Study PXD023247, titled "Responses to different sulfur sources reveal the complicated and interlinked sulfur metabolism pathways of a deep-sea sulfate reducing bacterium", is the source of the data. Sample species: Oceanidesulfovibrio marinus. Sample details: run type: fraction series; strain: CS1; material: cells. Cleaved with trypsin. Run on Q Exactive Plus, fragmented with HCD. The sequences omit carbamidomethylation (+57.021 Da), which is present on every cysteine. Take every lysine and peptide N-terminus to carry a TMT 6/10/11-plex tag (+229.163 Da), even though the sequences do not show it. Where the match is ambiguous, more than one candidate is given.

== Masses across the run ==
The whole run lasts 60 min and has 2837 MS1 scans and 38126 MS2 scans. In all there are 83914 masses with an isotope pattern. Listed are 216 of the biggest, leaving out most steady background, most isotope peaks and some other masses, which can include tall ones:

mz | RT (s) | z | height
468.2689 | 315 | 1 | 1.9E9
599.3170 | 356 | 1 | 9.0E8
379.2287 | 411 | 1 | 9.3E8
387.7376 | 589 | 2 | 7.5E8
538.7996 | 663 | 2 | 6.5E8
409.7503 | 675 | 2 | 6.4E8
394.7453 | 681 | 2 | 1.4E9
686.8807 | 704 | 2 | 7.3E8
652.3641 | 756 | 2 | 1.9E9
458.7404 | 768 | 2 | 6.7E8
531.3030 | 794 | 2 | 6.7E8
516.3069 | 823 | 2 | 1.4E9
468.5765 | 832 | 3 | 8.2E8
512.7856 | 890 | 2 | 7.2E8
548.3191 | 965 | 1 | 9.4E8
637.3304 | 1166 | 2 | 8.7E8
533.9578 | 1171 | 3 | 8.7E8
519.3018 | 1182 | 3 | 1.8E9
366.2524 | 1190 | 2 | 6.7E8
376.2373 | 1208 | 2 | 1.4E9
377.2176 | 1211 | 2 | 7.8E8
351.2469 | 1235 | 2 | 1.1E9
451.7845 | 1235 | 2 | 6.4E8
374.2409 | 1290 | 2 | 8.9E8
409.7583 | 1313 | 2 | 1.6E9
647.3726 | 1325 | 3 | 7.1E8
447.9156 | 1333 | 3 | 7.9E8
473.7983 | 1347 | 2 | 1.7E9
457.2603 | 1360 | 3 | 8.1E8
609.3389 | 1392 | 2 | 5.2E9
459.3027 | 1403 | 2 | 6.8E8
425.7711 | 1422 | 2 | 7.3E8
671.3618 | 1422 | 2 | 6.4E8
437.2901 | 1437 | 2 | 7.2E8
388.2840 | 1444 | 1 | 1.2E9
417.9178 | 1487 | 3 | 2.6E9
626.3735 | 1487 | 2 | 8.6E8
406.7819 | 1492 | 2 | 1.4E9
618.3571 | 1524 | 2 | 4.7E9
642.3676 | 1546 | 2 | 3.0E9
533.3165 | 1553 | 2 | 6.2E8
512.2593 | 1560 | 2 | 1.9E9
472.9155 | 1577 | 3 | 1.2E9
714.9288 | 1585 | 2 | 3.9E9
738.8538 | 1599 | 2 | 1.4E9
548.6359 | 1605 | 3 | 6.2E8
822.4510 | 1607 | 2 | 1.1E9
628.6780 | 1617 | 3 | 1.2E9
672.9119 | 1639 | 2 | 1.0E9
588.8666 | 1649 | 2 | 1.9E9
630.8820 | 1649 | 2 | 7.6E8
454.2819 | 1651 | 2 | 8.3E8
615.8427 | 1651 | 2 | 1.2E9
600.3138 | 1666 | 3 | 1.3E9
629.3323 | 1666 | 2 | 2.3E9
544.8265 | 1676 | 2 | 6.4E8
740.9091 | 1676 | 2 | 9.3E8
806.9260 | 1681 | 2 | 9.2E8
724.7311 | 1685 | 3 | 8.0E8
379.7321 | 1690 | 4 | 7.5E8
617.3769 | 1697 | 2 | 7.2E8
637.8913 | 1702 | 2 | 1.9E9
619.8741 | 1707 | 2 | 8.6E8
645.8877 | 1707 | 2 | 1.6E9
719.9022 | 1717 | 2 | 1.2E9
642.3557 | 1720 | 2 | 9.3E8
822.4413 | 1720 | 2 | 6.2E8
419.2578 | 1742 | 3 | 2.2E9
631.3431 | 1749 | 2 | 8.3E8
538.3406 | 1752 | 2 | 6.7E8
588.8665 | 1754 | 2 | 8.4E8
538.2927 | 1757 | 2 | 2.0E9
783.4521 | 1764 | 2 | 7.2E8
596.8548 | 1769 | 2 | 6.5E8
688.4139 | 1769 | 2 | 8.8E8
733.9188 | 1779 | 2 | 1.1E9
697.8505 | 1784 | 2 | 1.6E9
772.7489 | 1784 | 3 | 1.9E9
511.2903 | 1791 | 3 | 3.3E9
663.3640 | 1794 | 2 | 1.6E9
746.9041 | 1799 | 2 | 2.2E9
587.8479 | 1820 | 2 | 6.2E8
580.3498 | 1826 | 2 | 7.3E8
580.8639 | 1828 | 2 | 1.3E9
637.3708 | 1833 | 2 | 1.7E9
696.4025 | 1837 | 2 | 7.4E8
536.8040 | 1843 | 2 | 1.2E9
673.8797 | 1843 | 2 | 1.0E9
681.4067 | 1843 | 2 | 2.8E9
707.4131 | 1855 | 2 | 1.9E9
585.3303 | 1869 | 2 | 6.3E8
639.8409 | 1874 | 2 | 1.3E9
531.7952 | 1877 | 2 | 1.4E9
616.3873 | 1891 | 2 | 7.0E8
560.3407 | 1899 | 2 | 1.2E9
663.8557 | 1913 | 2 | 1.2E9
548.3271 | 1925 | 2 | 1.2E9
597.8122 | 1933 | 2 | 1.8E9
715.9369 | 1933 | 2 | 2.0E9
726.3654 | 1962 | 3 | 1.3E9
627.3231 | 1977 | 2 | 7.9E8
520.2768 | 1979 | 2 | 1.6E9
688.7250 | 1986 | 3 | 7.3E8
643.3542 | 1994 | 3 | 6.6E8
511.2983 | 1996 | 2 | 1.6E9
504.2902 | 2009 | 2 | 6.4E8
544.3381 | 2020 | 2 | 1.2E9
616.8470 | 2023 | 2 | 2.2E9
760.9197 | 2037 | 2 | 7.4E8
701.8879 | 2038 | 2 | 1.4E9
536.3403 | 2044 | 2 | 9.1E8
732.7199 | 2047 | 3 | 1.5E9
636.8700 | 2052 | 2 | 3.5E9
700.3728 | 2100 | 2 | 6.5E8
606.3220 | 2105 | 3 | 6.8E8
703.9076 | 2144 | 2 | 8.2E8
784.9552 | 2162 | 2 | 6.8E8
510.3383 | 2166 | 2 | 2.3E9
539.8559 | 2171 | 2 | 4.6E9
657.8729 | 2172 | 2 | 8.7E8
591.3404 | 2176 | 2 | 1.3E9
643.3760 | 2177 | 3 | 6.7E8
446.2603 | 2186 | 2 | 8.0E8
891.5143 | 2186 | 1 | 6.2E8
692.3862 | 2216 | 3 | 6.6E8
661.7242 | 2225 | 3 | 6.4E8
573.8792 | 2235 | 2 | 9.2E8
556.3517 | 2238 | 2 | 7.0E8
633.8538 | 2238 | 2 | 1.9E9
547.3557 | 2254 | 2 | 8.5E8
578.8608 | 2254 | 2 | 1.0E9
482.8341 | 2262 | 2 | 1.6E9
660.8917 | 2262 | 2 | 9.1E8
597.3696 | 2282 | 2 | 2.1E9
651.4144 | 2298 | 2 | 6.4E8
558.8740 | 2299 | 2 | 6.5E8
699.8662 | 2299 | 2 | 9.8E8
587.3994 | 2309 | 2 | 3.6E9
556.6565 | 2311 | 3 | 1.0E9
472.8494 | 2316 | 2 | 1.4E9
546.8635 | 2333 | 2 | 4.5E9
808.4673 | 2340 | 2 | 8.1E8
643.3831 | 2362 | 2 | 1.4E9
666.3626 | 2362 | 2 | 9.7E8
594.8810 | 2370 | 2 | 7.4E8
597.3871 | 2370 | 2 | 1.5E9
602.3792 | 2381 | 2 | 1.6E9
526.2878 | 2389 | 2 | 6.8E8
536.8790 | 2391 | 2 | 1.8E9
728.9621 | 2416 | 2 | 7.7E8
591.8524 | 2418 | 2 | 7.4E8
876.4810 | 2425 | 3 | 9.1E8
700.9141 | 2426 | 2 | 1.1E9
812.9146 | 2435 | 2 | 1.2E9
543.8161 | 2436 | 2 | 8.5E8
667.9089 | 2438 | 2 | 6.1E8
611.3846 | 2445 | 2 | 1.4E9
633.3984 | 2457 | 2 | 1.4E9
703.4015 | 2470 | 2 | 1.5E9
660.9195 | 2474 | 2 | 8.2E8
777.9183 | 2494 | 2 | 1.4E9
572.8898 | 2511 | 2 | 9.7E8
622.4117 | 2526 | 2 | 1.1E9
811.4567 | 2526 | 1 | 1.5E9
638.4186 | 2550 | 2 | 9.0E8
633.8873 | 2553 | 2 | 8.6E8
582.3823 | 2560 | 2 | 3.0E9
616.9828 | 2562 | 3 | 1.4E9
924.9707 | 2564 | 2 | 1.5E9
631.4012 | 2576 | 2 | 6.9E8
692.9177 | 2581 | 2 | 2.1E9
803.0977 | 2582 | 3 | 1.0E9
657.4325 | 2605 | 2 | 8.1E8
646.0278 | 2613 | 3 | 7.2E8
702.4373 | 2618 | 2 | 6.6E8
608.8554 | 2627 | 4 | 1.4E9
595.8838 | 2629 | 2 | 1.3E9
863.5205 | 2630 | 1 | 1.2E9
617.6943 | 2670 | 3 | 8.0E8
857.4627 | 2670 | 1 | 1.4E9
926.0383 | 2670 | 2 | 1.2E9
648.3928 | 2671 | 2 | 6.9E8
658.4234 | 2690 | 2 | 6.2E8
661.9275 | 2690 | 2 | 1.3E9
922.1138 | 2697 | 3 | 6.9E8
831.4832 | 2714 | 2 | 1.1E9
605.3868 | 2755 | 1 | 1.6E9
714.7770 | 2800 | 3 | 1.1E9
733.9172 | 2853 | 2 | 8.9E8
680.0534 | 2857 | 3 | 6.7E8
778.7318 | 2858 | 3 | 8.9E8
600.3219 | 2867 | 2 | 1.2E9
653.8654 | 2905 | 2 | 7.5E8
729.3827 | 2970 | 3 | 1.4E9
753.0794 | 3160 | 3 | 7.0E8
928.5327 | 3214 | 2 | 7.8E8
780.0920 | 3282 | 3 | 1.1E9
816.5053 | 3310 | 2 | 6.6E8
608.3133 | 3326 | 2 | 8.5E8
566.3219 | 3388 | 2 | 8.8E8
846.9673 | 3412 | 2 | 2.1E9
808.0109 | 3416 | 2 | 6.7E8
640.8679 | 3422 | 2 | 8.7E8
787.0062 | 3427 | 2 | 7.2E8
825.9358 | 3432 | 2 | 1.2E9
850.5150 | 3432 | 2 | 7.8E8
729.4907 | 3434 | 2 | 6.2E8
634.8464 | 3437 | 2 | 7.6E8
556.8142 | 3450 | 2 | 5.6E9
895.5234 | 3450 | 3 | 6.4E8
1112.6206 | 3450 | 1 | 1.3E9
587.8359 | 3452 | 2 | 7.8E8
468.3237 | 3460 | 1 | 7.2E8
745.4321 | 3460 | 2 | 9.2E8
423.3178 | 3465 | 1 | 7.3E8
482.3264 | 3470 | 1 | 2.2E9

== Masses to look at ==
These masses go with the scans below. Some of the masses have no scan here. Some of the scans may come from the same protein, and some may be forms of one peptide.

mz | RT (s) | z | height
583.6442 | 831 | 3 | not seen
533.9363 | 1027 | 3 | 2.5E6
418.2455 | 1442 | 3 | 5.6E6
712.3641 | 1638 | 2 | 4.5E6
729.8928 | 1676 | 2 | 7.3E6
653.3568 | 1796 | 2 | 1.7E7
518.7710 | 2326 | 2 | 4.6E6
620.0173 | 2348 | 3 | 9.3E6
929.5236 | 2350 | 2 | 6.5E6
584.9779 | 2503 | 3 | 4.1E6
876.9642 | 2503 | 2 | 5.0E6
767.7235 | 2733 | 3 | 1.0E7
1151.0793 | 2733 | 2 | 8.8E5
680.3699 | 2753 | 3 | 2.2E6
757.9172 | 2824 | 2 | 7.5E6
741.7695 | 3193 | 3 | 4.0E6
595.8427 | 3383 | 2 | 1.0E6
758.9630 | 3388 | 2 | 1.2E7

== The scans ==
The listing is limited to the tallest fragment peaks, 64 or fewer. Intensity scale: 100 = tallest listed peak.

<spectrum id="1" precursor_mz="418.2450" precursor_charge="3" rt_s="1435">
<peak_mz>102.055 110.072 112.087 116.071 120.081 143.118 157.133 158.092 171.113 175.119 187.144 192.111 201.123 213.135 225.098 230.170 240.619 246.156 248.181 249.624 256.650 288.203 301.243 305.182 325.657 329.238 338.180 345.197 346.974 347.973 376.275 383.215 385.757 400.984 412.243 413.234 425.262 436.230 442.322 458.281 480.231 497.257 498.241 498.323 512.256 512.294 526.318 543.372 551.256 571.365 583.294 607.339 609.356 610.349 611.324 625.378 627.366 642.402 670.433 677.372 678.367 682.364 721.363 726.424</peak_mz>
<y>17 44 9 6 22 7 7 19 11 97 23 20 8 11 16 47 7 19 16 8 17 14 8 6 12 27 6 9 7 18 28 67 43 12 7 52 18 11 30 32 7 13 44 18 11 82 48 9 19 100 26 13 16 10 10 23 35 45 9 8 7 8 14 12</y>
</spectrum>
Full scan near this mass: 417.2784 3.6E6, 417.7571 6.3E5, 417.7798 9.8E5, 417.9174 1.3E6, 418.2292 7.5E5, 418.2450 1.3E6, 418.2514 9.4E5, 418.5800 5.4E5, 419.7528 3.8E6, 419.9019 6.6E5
Annotated peaks:
175.119	y1
383.215	y3
192.111	y3++
512.256	y4
583.294	y5
682.364	y6
345.197	b1
458.281	b2
571.365	b3
670.433	b4
158.092	y1-NH3
543.372	a3
412.243	precursor-H2O+++
102.055	imm E
110.072	imm H
112.087	imm R-NH3
230.170	cleaved tag
Best hit: DILVAEAHR
Match confidence: firm
From: Flotillin family protein (E8L03_11735, A0ABX6NIV4)

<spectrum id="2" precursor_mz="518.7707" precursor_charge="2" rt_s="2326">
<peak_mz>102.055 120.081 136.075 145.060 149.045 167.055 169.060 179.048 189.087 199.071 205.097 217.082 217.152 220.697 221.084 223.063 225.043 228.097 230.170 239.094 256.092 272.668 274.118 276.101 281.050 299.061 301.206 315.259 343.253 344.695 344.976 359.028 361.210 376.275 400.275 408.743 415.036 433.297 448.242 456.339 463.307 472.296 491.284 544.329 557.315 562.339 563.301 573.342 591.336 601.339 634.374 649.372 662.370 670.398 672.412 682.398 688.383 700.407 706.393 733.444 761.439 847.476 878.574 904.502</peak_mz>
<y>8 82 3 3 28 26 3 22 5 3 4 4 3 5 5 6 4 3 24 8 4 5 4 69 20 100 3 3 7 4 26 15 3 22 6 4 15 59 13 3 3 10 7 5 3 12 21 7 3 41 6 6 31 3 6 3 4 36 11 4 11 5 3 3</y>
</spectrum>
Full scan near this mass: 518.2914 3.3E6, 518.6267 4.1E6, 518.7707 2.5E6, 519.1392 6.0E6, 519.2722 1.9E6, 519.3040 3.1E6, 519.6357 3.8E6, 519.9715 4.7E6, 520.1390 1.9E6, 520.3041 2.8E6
Annotated peaks:
179.048	y1
276.101	y2
563.301	b3
662.370	b4
761.439	b5
634.374	a4
733.444	a5
102.055	imm E
120.081	imm F
230.170	cleaved tag
Best hit: GFEVVPC
Match confidence: good
From: ABC transporter substrate-binding protein (DQK91_00805, A0A6P1ZPN6)

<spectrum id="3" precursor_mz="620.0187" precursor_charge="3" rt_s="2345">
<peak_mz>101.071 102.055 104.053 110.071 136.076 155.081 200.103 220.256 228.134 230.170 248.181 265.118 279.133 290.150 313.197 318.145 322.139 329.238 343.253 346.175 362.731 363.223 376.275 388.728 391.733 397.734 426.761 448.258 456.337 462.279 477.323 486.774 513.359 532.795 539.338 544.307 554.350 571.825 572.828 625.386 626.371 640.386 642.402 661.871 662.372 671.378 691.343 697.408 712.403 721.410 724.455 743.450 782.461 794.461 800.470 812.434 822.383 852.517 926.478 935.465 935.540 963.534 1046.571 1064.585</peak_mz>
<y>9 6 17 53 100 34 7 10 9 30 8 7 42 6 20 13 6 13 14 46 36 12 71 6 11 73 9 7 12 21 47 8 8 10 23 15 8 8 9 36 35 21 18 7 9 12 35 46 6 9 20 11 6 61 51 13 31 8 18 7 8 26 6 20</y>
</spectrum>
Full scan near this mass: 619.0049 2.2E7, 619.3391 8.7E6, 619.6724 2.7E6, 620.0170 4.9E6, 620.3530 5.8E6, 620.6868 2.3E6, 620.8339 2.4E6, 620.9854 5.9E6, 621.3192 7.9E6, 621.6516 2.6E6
Annotated peaks:
376.275	y1
477.323	y2
640.386	y3
697.408	y4
794.461	y5
397.734	y5++
448.258	y6++
343.253	b1
456.337	b2
513.359	b3
642.402	b4
743.450	b5
800.470	b6
963.534	b7
1064.585	b8
388.728	y5-H2O++
782.461	b6-H2O
1046.571	b8-H2O
935.540	a7
155.081	int(PG)
265.118	int(YT)
318.145	int(PGY)
322.139	int(TGY)
102.055	imm E
136.076	imm Y
230.170	cleaved tag
Best hit: LLGETGYTPGYTK
Match confidence: firm
From: (4Fe-4S)-binding protein (DQK91_17285, A0A6P1ZDW0)
Looks chimeric with: WQM(ox)MINGESYK (3+, m/z 620.99): y2 539.338, b2 544.307, y3 626.371, b3 691.343, y5 812.434, b4 822.383, y6 926.478, b5 935.465

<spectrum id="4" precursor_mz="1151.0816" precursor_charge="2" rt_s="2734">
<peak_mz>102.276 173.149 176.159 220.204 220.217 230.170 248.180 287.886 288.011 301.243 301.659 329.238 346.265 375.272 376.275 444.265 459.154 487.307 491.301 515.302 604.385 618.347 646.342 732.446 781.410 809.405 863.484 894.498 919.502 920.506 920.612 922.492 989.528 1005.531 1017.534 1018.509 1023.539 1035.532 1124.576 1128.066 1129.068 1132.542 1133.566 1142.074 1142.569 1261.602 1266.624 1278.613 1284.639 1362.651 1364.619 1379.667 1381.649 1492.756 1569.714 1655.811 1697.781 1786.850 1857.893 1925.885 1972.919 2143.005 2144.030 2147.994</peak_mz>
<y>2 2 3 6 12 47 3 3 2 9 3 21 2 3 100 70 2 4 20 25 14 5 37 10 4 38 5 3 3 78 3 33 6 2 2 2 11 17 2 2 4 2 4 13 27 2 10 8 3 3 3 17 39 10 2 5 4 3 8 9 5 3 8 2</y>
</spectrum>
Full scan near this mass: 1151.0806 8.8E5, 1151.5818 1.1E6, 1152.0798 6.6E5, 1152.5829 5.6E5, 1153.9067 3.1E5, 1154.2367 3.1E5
Annotated peaks:
376.275	y1
491.301	y2
604.385	y3
732.446	y4
863.484	y5
920.506	y6
1035.532	y7
1278.613	y9
1379.667	y10
1492.756	y11
1655.811	y12
1786.850	y13
1857.893	y14
1972.919	y15
329.238	b1
444.265	b2
515.302	b3
646.342	b4
809.405	b5
922.492	b6
1023.539	b7
1266.624	b9
1381.649	b10
1569.714	b12
1697.781	b13
1925.885	b15
1018.509	y7-NH3
1132.542	y8-NH3
1261.602	y9-NH3
1362.651	y10-NH3
1005.531	b7-H2O
1364.619	b10-NH3
301.243	a1
487.307	a3
618.347	a4
781.410	a5
894.498	a6
1142.074	precursor-H2O++
1142.569	precursor-NH3++
230.170	cleaved tag
Best hit: VDAMYLTENN(deam)GMQLDK
Match confidence: firm
From: ABC transporter substrate-binding protein (DQK91_00805, A0A6P1ZPN6)

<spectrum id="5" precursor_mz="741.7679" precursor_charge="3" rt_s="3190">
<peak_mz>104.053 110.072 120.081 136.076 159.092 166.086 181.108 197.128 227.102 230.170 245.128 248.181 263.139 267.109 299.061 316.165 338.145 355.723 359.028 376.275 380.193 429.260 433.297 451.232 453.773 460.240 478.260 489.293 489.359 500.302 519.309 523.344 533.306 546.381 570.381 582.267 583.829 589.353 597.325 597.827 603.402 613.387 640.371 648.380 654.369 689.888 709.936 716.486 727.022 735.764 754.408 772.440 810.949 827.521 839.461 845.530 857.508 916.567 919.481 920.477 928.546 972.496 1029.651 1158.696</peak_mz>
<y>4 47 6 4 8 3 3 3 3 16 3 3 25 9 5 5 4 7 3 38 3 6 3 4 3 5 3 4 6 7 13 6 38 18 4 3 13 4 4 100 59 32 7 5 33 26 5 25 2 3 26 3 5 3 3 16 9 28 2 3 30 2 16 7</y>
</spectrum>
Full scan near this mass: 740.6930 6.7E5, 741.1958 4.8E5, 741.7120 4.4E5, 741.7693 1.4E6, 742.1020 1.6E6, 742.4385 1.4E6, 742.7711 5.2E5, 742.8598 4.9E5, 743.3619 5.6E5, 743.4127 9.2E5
Annotated peaks:
376.275	y1
489.359	y2
546.381	y3
603.402	y4
716.486	y5
845.530	y6
916.567	y7
1029.651	y8
1158.696	y9
648.380	y10++
500.302	b3
613.387	b4
857.508	b6
928.546	b7
533.306	b8++
597.827	b9++
654.369	b10++
689.888	b11++
754.408	b12++
810.949	b13++
839.461	b14++
827.521	y6-H2O
735.764	precursor-H2O+++
245.128	int(PF)
267.109	int(HE)
316.165	int(PFA)
338.145	int(AHE)
380.193	int(HEI)
451.232	int(AHEI)
582.267	int(PFAHE)
110.072	imm H
120.081	imm F
230.170	cleaved tag
Best hit: AQALPFAHEIAELGGIK
Match confidence: firm
From: Flotillin family protein (E8L03_11735, A0ABX6NIV4)

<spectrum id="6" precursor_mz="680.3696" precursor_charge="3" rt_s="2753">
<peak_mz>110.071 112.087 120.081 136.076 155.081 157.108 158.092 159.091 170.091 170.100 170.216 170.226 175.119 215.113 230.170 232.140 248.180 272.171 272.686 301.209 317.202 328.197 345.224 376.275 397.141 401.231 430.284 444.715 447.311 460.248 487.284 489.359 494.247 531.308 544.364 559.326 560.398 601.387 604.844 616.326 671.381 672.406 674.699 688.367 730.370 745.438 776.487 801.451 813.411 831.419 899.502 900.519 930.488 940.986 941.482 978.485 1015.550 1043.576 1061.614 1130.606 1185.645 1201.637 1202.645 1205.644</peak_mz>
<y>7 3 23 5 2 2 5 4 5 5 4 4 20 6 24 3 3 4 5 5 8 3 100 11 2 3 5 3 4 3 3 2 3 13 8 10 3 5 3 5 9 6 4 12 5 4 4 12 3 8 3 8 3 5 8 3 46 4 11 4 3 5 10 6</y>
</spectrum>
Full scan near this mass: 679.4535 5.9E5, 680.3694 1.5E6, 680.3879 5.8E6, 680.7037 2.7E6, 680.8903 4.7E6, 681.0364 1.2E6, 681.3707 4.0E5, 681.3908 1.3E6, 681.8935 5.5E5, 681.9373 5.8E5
Annotated peaks:
175.119	y1
272.171	y2
776.487	y4
1061.614	y7
531.308	y7++
604.844	y8++
301.209	b1
487.284	b2
616.326	b3
730.370	b4
831.419	b5
978.485	b6
157.108	y1-H2O
158.092	y1-NH3
813.411	b5-H2O
674.699	precursor-NH3+++
112.087	imm R-NH3
120.081	imm F
159.091	imm W
230.170	cleaved tag
Best hit: AWENTFPGMFKPR
Match confidence: firm
From: UPF0182 protein E8L03_18500 (E8L03_18500, A0ABX6NJG3)
Looks chimeric with: SLEEIVDLGR (2+, m/z 680.39): y2 232.140, y3 345.224, b2 430.284, y4 460.248, b3 559.326, y6 672.406, b4 688.367, b5 801.451, b6 900.519, y8 930.488, b7 1015.550, y9 1043.576, b9 1185.645

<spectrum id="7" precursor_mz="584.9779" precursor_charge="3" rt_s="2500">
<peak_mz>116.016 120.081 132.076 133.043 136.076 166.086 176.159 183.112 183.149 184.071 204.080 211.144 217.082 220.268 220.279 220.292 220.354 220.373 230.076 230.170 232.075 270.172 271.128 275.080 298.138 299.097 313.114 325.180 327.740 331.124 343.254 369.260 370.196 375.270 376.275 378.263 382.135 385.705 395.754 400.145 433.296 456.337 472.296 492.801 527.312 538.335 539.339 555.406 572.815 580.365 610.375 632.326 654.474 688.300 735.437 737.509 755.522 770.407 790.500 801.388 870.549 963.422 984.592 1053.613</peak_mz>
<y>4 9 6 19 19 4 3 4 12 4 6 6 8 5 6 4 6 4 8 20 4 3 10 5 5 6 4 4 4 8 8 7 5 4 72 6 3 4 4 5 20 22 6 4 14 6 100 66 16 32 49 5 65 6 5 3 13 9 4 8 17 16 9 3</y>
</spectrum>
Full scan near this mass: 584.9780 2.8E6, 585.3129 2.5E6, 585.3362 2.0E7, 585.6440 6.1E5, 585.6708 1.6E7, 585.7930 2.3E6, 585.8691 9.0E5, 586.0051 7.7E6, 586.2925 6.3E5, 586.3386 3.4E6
Annotated peaks:
376.275	y1
433.296	y2
580.365	y3
790.500	y5
395.754	y5++
343.254	b1
472.296	b2
632.326	b3
963.422	b6
120.081	imm F
133.043	imm C(cam)
230.170	cleaved tag
Best hit: LECCGNPLFGK
Match confidence: firm
From: CoB--CoM heterodisulfide reductase (E8L03_18770, A0ABX6NJI8)

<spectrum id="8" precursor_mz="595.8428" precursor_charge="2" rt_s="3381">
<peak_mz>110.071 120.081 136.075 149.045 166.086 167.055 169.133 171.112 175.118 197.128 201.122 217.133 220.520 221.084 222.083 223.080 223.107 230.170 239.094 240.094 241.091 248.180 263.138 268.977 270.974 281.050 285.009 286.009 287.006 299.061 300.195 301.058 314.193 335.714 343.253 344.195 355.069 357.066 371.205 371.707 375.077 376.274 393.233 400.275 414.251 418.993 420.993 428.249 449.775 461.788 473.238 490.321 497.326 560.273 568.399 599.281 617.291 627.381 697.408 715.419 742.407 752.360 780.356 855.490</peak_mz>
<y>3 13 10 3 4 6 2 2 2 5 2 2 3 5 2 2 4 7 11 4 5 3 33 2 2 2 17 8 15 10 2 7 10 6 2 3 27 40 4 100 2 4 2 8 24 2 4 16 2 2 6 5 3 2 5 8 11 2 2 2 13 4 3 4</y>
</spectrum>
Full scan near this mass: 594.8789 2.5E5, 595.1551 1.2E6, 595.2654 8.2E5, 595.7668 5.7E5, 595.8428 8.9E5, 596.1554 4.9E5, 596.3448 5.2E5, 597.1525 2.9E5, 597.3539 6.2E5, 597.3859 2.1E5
Annotated peaks:
166.086	y1
223.107	y2
343.253	b1
490.321	b2
627.381	b3
742.407	b4
371.707	b4++
855.490	b5
428.249	b5++
110.071	imm H
120.081	imm F
230.170	cleaved tag
Best hit: LFHDIIGF
Match confidence: firm
From: ABC transporter substrate-binding protein (DQK91_00805, A0A6P1ZPN6)

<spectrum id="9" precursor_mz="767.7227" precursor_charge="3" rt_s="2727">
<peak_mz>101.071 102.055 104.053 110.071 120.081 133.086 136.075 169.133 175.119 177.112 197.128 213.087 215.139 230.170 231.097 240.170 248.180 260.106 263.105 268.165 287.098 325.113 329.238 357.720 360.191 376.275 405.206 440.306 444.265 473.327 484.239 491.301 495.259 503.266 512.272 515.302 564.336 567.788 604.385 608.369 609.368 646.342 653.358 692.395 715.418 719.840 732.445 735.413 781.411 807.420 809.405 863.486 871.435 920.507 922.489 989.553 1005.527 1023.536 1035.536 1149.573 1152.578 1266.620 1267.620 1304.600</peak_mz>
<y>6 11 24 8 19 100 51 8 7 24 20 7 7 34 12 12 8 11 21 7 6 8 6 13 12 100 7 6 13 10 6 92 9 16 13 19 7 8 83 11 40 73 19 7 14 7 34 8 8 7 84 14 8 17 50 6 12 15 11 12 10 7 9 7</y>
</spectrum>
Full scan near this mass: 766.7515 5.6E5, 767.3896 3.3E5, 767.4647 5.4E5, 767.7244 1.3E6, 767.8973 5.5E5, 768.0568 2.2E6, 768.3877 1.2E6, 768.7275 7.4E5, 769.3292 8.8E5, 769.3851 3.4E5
Same neutral mass as scan 4, in a different charge state and at about the same time. Recurring here: scan 4's b9, y1, y2, y3, y4, y5, y6 and y7.
Annotated peaks:
376.275	y1
491.301	y2
604.385	y3
732.445	y4
863.486	y5
920.507	y6
1035.536	y7
1149.573	y8
329.238	b1
444.265	b2
515.302	b3
646.342	b4
809.405	b5
922.489	b6
1023.536	b7
1152.578	b8
1266.620	b9
715.418	y4-NH3
357.720	y4-H2O++
1005.527	b7-H2O
781.411	a5
197.128	int(LT-H2O)
213.087	int(TE-H2O)
215.139	int(LT)
231.097	int(TE)
260.106	int(MQ)
287.098	int(NN(deam)G)
101.071	imm Q
102.055	imm E
104.053	imm M
136.075	imm Y
230.170	cleaved tag
1267.620	b9 13C
Best hit: VDAMYLTENN(deam)GMQLDK
Match confidence: firm
From: ABC transporter substrate-binding protein (DQK91_00805, A0A6P1ZPN6)

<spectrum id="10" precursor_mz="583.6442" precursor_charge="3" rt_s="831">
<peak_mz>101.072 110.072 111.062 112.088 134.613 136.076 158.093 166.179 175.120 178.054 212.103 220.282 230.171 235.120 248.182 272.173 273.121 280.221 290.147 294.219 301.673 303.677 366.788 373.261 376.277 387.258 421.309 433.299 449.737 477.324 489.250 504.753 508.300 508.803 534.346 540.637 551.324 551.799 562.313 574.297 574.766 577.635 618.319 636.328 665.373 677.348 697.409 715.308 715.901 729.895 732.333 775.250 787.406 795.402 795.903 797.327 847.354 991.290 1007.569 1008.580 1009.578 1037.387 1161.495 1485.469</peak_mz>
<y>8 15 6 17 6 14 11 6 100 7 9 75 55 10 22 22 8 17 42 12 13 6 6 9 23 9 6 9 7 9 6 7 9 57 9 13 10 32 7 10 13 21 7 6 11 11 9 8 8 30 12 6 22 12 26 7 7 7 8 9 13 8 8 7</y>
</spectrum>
Annotated peaks: nothing assigned
Best hit: none found

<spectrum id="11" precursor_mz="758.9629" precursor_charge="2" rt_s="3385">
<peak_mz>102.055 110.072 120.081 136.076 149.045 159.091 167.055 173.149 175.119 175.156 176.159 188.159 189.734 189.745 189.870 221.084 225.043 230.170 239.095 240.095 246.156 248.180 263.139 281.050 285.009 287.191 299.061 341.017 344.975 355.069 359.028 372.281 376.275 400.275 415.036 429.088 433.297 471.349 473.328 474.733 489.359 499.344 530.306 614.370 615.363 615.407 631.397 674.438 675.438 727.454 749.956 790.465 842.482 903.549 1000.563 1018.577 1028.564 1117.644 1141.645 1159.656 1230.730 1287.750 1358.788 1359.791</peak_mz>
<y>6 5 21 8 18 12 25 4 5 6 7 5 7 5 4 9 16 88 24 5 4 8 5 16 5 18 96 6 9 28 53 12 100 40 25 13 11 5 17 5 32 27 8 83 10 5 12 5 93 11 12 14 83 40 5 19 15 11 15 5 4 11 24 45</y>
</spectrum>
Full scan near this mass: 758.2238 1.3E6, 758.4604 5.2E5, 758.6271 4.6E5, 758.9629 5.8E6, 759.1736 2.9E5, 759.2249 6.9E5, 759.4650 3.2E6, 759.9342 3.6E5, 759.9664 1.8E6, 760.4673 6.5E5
Annotated peaks:
376.275	y1
489.359	y2
675.438	y3
790.465	y4
903.549	y5
1018.577	y6
1117.644	y7
1230.730	y8
287.191	b1
400.275	b2
499.344	b3
614.370	b4
727.454	b5
842.482	b6
1028.564	b7
1141.645	b8
1000.563	y6-H2O
372.281	a2
471.349	a3
749.956	precursor-H2O++
159.091	imm W
230.170	cleaved tag
Best hit: GLVDLDWLK
Match confidence: firm
From: ABC transporter substrate-binding protein (DQK91_00805, A0A6P1ZPN6)

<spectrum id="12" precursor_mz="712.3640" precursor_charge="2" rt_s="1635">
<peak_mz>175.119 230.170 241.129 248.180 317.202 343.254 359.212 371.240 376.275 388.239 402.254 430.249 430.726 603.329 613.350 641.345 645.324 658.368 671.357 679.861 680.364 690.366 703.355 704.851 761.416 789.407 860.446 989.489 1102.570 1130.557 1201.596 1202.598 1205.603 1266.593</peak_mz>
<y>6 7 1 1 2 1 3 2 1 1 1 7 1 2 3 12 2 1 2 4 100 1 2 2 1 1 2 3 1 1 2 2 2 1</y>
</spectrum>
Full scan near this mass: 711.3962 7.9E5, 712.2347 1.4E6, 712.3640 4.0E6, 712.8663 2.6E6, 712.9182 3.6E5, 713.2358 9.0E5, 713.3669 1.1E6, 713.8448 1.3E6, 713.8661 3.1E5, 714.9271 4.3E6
Annotated peaks:
175.119	y1
317.202	b1
388.239	b2
603.329	b4
789.407	b5
860.446	b6
989.489	b7
1102.570	b8
371.240	y3-CH4SO
761.416	a5
680.364	precursor-CH4SO++
703.355	precursor-H2O++
230.170	cleaved tag
Best hit: SASQWAELM(ox)R
Match confidence: good
From: NADH-quinone oxidoreductase (nuoG, A0ABX6NFY8)

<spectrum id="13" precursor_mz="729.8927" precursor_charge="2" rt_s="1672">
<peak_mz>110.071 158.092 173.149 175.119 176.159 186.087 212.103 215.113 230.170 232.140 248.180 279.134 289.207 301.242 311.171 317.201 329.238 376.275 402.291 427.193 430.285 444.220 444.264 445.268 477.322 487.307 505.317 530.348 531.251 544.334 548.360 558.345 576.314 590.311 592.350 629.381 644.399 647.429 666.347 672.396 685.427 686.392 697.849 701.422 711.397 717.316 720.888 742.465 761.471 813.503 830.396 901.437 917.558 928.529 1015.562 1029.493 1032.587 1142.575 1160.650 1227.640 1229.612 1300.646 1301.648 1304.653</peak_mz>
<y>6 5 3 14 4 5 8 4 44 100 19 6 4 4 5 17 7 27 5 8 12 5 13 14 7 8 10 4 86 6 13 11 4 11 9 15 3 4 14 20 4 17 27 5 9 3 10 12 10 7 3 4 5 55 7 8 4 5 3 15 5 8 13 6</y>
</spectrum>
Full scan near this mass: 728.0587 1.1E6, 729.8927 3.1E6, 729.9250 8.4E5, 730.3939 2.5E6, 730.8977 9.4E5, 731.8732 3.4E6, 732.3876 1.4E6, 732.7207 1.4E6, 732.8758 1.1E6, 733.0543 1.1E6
Annotated peaks:
175.119	y1
232.140	y2
444.220	y4
531.251	y5
717.316	y7
830.396	y8
901.437	y9
1029.493	y11
1142.575	y12
317.201	b1
430.285	b2
487.307	b3
558.345	b4
629.381	b5
742.465	b6
813.503	b7
928.529	b8
1015.562	b9
1227.640	b11
158.092	y1-NH3
215.113	y2-NH3
427.193	y4-NH3
289.207	a1
402.291	a2
530.348	a4
720.888	precursor-H2O++
230.170	cleaved tag
Best hit: SLGAALADSPDGR
Match confidence: firm
From: NADH-quinone oxidoreductase (nuoG, A0ABX6NFY8)

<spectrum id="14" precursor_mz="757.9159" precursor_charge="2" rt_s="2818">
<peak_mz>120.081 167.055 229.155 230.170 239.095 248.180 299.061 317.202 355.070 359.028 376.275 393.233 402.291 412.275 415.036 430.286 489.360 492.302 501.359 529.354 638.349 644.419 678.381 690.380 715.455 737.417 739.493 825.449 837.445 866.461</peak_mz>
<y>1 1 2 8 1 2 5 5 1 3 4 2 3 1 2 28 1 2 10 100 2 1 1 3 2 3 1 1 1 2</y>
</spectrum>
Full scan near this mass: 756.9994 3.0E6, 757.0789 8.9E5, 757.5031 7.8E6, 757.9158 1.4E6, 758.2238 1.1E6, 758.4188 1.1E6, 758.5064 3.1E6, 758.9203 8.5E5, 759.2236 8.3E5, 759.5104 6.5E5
Annotated peaks:
376.275	y1
690.380	y4
837.445	y5
393.233	b1
492.302	b2
678.381	b3
825.449	b4
120.081	imm F
230.170	cleaved tag
Best hit: YVWFPGCK
Match confidence: good
From: CoB--CoM heterodisulfide reductase (E8L03_18770, A0ABX6NJI8)

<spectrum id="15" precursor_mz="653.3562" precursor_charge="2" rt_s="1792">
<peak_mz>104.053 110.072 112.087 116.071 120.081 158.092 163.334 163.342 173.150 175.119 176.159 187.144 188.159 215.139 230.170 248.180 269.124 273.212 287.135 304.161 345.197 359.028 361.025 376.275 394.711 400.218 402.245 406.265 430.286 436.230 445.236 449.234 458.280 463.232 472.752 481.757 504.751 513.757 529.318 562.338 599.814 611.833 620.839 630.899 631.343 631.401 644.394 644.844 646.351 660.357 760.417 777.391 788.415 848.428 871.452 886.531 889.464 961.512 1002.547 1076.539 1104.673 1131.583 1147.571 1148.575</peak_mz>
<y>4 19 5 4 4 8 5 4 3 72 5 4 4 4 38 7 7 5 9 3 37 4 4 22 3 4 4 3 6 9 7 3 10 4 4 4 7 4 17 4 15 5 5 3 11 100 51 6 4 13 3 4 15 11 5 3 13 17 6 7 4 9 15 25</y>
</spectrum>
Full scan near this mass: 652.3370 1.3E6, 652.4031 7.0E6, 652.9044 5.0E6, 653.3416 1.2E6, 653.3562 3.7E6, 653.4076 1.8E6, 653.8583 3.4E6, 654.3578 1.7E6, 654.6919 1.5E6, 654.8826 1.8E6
Annotated peaks:
175.119	y1
304.161	y2
646.351	y5
777.391	y6
848.428	y7
961.512	y8
345.197	b1
458.280	b2
529.318	b3
660.357	b4
788.415	b5
889.464	b6
1002.547	b7
1131.583	b8
158.092	y1-NH3
287.135	y2-NH3
400.218	y3-NH3
871.452	b6-H2O
430.286	a2
760.417	a5
644.844	precursor-NH3++
104.053	imm M
112.087	imm R-NH3
230.170	cleaved tag
Best hit: DIAMQTLER
Match confidence: firm
From: ABC transporter ATP-binding protein (DQK91_17485, A0A6P1ZC65)

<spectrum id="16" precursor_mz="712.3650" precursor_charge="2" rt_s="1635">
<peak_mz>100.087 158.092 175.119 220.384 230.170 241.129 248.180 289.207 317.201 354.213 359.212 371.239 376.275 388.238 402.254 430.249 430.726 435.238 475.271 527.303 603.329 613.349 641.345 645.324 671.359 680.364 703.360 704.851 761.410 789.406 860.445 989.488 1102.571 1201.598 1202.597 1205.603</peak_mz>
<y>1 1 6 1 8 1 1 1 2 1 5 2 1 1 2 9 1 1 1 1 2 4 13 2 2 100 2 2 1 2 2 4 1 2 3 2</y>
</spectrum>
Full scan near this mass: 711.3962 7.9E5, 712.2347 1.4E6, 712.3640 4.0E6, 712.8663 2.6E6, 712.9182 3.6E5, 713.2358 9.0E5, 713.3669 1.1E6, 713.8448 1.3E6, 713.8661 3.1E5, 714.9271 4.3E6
Same precursor as scan 12 and at about the same time. The peaks in common include scan 12's b1, b2, b4, b5, b6, b7, b8 and y1.
Annotated peaks:
175.119	y1
435.238	y3
317.201	b1
388.238	b2
475.271	b3
603.329	b4
789.406	b5
860.445	b6
989.488	b7
1102.571	b8
158.092	y1-NH3
371.239	y3-CH4SO
289.207	a1
761.410	a5
680.364	precursor-CH4SO++
703.360	precursor-H2O++
230.170	cleaved tag
Best hit: SASQWAELM(ox)R
Match confidence: good
From: NADH-quinone oxidoreductase (nuoG, A0ABX6NFY8)

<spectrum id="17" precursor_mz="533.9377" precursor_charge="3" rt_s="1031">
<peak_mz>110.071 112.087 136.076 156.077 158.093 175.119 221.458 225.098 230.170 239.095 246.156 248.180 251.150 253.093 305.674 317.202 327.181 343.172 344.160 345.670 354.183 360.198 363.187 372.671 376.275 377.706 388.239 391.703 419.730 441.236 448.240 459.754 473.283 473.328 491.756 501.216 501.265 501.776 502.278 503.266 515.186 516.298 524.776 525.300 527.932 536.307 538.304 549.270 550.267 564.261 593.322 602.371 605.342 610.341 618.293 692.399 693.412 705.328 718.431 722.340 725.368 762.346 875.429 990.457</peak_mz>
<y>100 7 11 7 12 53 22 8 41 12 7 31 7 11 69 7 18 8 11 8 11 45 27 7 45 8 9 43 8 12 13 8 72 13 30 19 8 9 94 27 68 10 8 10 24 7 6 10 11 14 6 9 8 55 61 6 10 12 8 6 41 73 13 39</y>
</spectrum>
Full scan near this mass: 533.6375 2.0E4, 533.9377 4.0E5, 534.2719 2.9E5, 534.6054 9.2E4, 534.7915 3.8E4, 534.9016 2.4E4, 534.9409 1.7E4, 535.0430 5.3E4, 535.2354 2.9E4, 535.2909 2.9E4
Annotated peaks:
175.119	y1
246.156	y2
360.198	y3
473.283	y4
610.341	y5
305.674	y5++
725.368	y6
363.187	y6++
419.730	y7++
448.240	y8++
491.756	y9++
549.270	y10++
317.202	b1
388.239	b2
503.266	b3
618.293	b4
705.328	b5
762.346	b6
875.429	b7
990.457	b8
564.261	b9++
158.093	y1-NH3
343.172	y3-NH3
354.183	y6-H2O++
527.932	precursor-H2O+++
225.098	int(DH-CO)
251.150	int(HL)
253.093	int(DH)
110.071	imm H
112.087	imm R-NH3
230.170	cleaved tag
Best hit: SADDSGLDHLNAR
Match confidence: firm
From: ABC transporter substrate-binding protein (DQK91_00805, A0A6P1ZPN6)

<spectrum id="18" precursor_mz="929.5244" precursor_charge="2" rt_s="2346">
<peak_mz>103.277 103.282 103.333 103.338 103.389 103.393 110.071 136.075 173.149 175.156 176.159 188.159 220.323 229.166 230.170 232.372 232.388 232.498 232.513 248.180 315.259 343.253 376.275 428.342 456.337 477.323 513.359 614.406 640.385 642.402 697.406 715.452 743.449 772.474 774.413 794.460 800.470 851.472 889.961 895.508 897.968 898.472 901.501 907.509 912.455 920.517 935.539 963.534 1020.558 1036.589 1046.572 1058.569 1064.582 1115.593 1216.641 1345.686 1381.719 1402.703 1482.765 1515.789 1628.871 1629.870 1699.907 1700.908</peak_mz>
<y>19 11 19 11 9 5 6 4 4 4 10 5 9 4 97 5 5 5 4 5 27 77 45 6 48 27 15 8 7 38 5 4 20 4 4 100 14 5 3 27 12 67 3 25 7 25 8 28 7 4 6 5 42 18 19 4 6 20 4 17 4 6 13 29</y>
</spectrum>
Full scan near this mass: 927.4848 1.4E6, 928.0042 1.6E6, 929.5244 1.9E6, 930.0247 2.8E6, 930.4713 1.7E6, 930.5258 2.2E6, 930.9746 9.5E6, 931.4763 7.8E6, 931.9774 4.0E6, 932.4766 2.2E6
The same neutral mass as scan 3, at another charge and at about the same time. Shared peaks include that scan's b6, b7, b8, y1, y2, y3, y4 and y5.
Annotated peaks:
376.275	y1
477.323	y2
640.385	y3
697.406	y4
794.460	y5
895.508	y6
1058.569	y7
1115.593	y8
1216.641	y9
1345.686	y10
1402.703	y11
1515.789	y12
343.253	b1
456.337	b2
513.359	b3
642.402	b4
743.449	b5
800.470	b6
963.534	b7
1064.582	b8
1381.719	b11
1482.765	b12
1046.572	b8-H2O
315.259	a1
428.342	a2
614.406	a4
715.452	a5
772.474	a6
935.539	a7
1036.589	a8
920.517	precursor-H2O++
136.075	imm Y
230.170	cleaved tag
Best hit: LLGETGYTPGYTK
Match confidence: firm
From: (4Fe-4S)-binding protein (DQK91_17285, A0A6P1ZDW0)

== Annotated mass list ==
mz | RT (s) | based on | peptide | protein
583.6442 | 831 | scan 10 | unassigned | -
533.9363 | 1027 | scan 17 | SADDSGLDHLNAR | ABC transporter substrate-binding protein (A0A6P1ZPN6)
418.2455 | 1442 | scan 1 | DILVAEAHR | Flotillin family protein (A0ABX6NIV4)
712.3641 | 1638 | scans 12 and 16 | SASQWAELM(ox)R | nuoG
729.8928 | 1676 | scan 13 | SLGAALADSPDGR | nuoG
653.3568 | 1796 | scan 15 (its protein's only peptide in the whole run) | DIAMQTLER | ABC transporter ATP-binding protein (A0A6P1ZC65) (rests on one peptide)
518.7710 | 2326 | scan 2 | GFEVVPC | ABC transporter substrate-binding protein (A0A6P1ZPN6)
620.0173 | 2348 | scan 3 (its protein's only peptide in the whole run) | LLGETGYTPGYTK | (4Fe-4S)-binding protein (A0A6P1ZDW0) (rests on one peptide)
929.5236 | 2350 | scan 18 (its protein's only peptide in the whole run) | LLGETGYTPGYTK | (4Fe-4S)-binding protein (A0A6P1ZDW0) (rests on one peptide)
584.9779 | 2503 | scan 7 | LECCGNPLFGK | CoB--CoM heterodisulfide reductase (A0ABX6NJI8)
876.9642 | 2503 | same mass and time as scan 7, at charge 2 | LECCGNPLFGK | CoB--CoM heterodisulfide reductase (A0ABX6NJI8)
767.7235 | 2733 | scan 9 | VDAMYLTENN(deam)GMQLDK | ABC transporter substrate-binding protein (A0A6P1ZPN6)
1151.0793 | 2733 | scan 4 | VDAMYLTENN(deam)GMQLDK | ABC transporter substrate-binding protein (A0A6P1ZPN6)
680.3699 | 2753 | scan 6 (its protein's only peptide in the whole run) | AWENTFPGMFKPR | UPF0182 protein E8L03_18500 (A0ABX6NJG3) (rests on one peptide)
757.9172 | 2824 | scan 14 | YVWFPGCK | CoB--CoM heterodisulfide reductase (A0ABX6NJI8)
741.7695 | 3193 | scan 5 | AQALPFAHEIAELGGIK | Flotillin family protein (A0ABX6NIV4)
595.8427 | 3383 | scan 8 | LFHDIIGF | ABC transporter substrate-binding protein (A0A6P1ZPN6)
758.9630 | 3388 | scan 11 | GLVDLDWLK | ABC transporter substrate-binding protein (A0A6P1ZPN6)

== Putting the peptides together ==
- Scans 1 and 5: 2 peptides of Flotillin family protein (E8L03_11735, A0ABX6NIV4). These scans cover residues 235-243 and 479-495 of its 532 residues.
- Scans 2, 4, 8, 9, 11 and 17: 5 peptides of ABC transporter substrate-binding protein (DQK91_00805, A0A6P1ZPN6). These scans cover residues 69-77, 179-191, 203-210, 240-246 and 272-287 of its 393 residues.
- Scans 7 and 14: 2 peptides of CoB--CoM heterodisulfide reductase (E8L03_18770, A0ABX6NJI8). These scans cover residues 3-10 and 193-203 of its 289 residues.
- Scans 12, 13 and 16: 2 peptides of NADH-quinone oxidoreductase (nuoG, A0ABX6NFY8). These scans cover residues 530-542 and 660-669 of its 850 residues.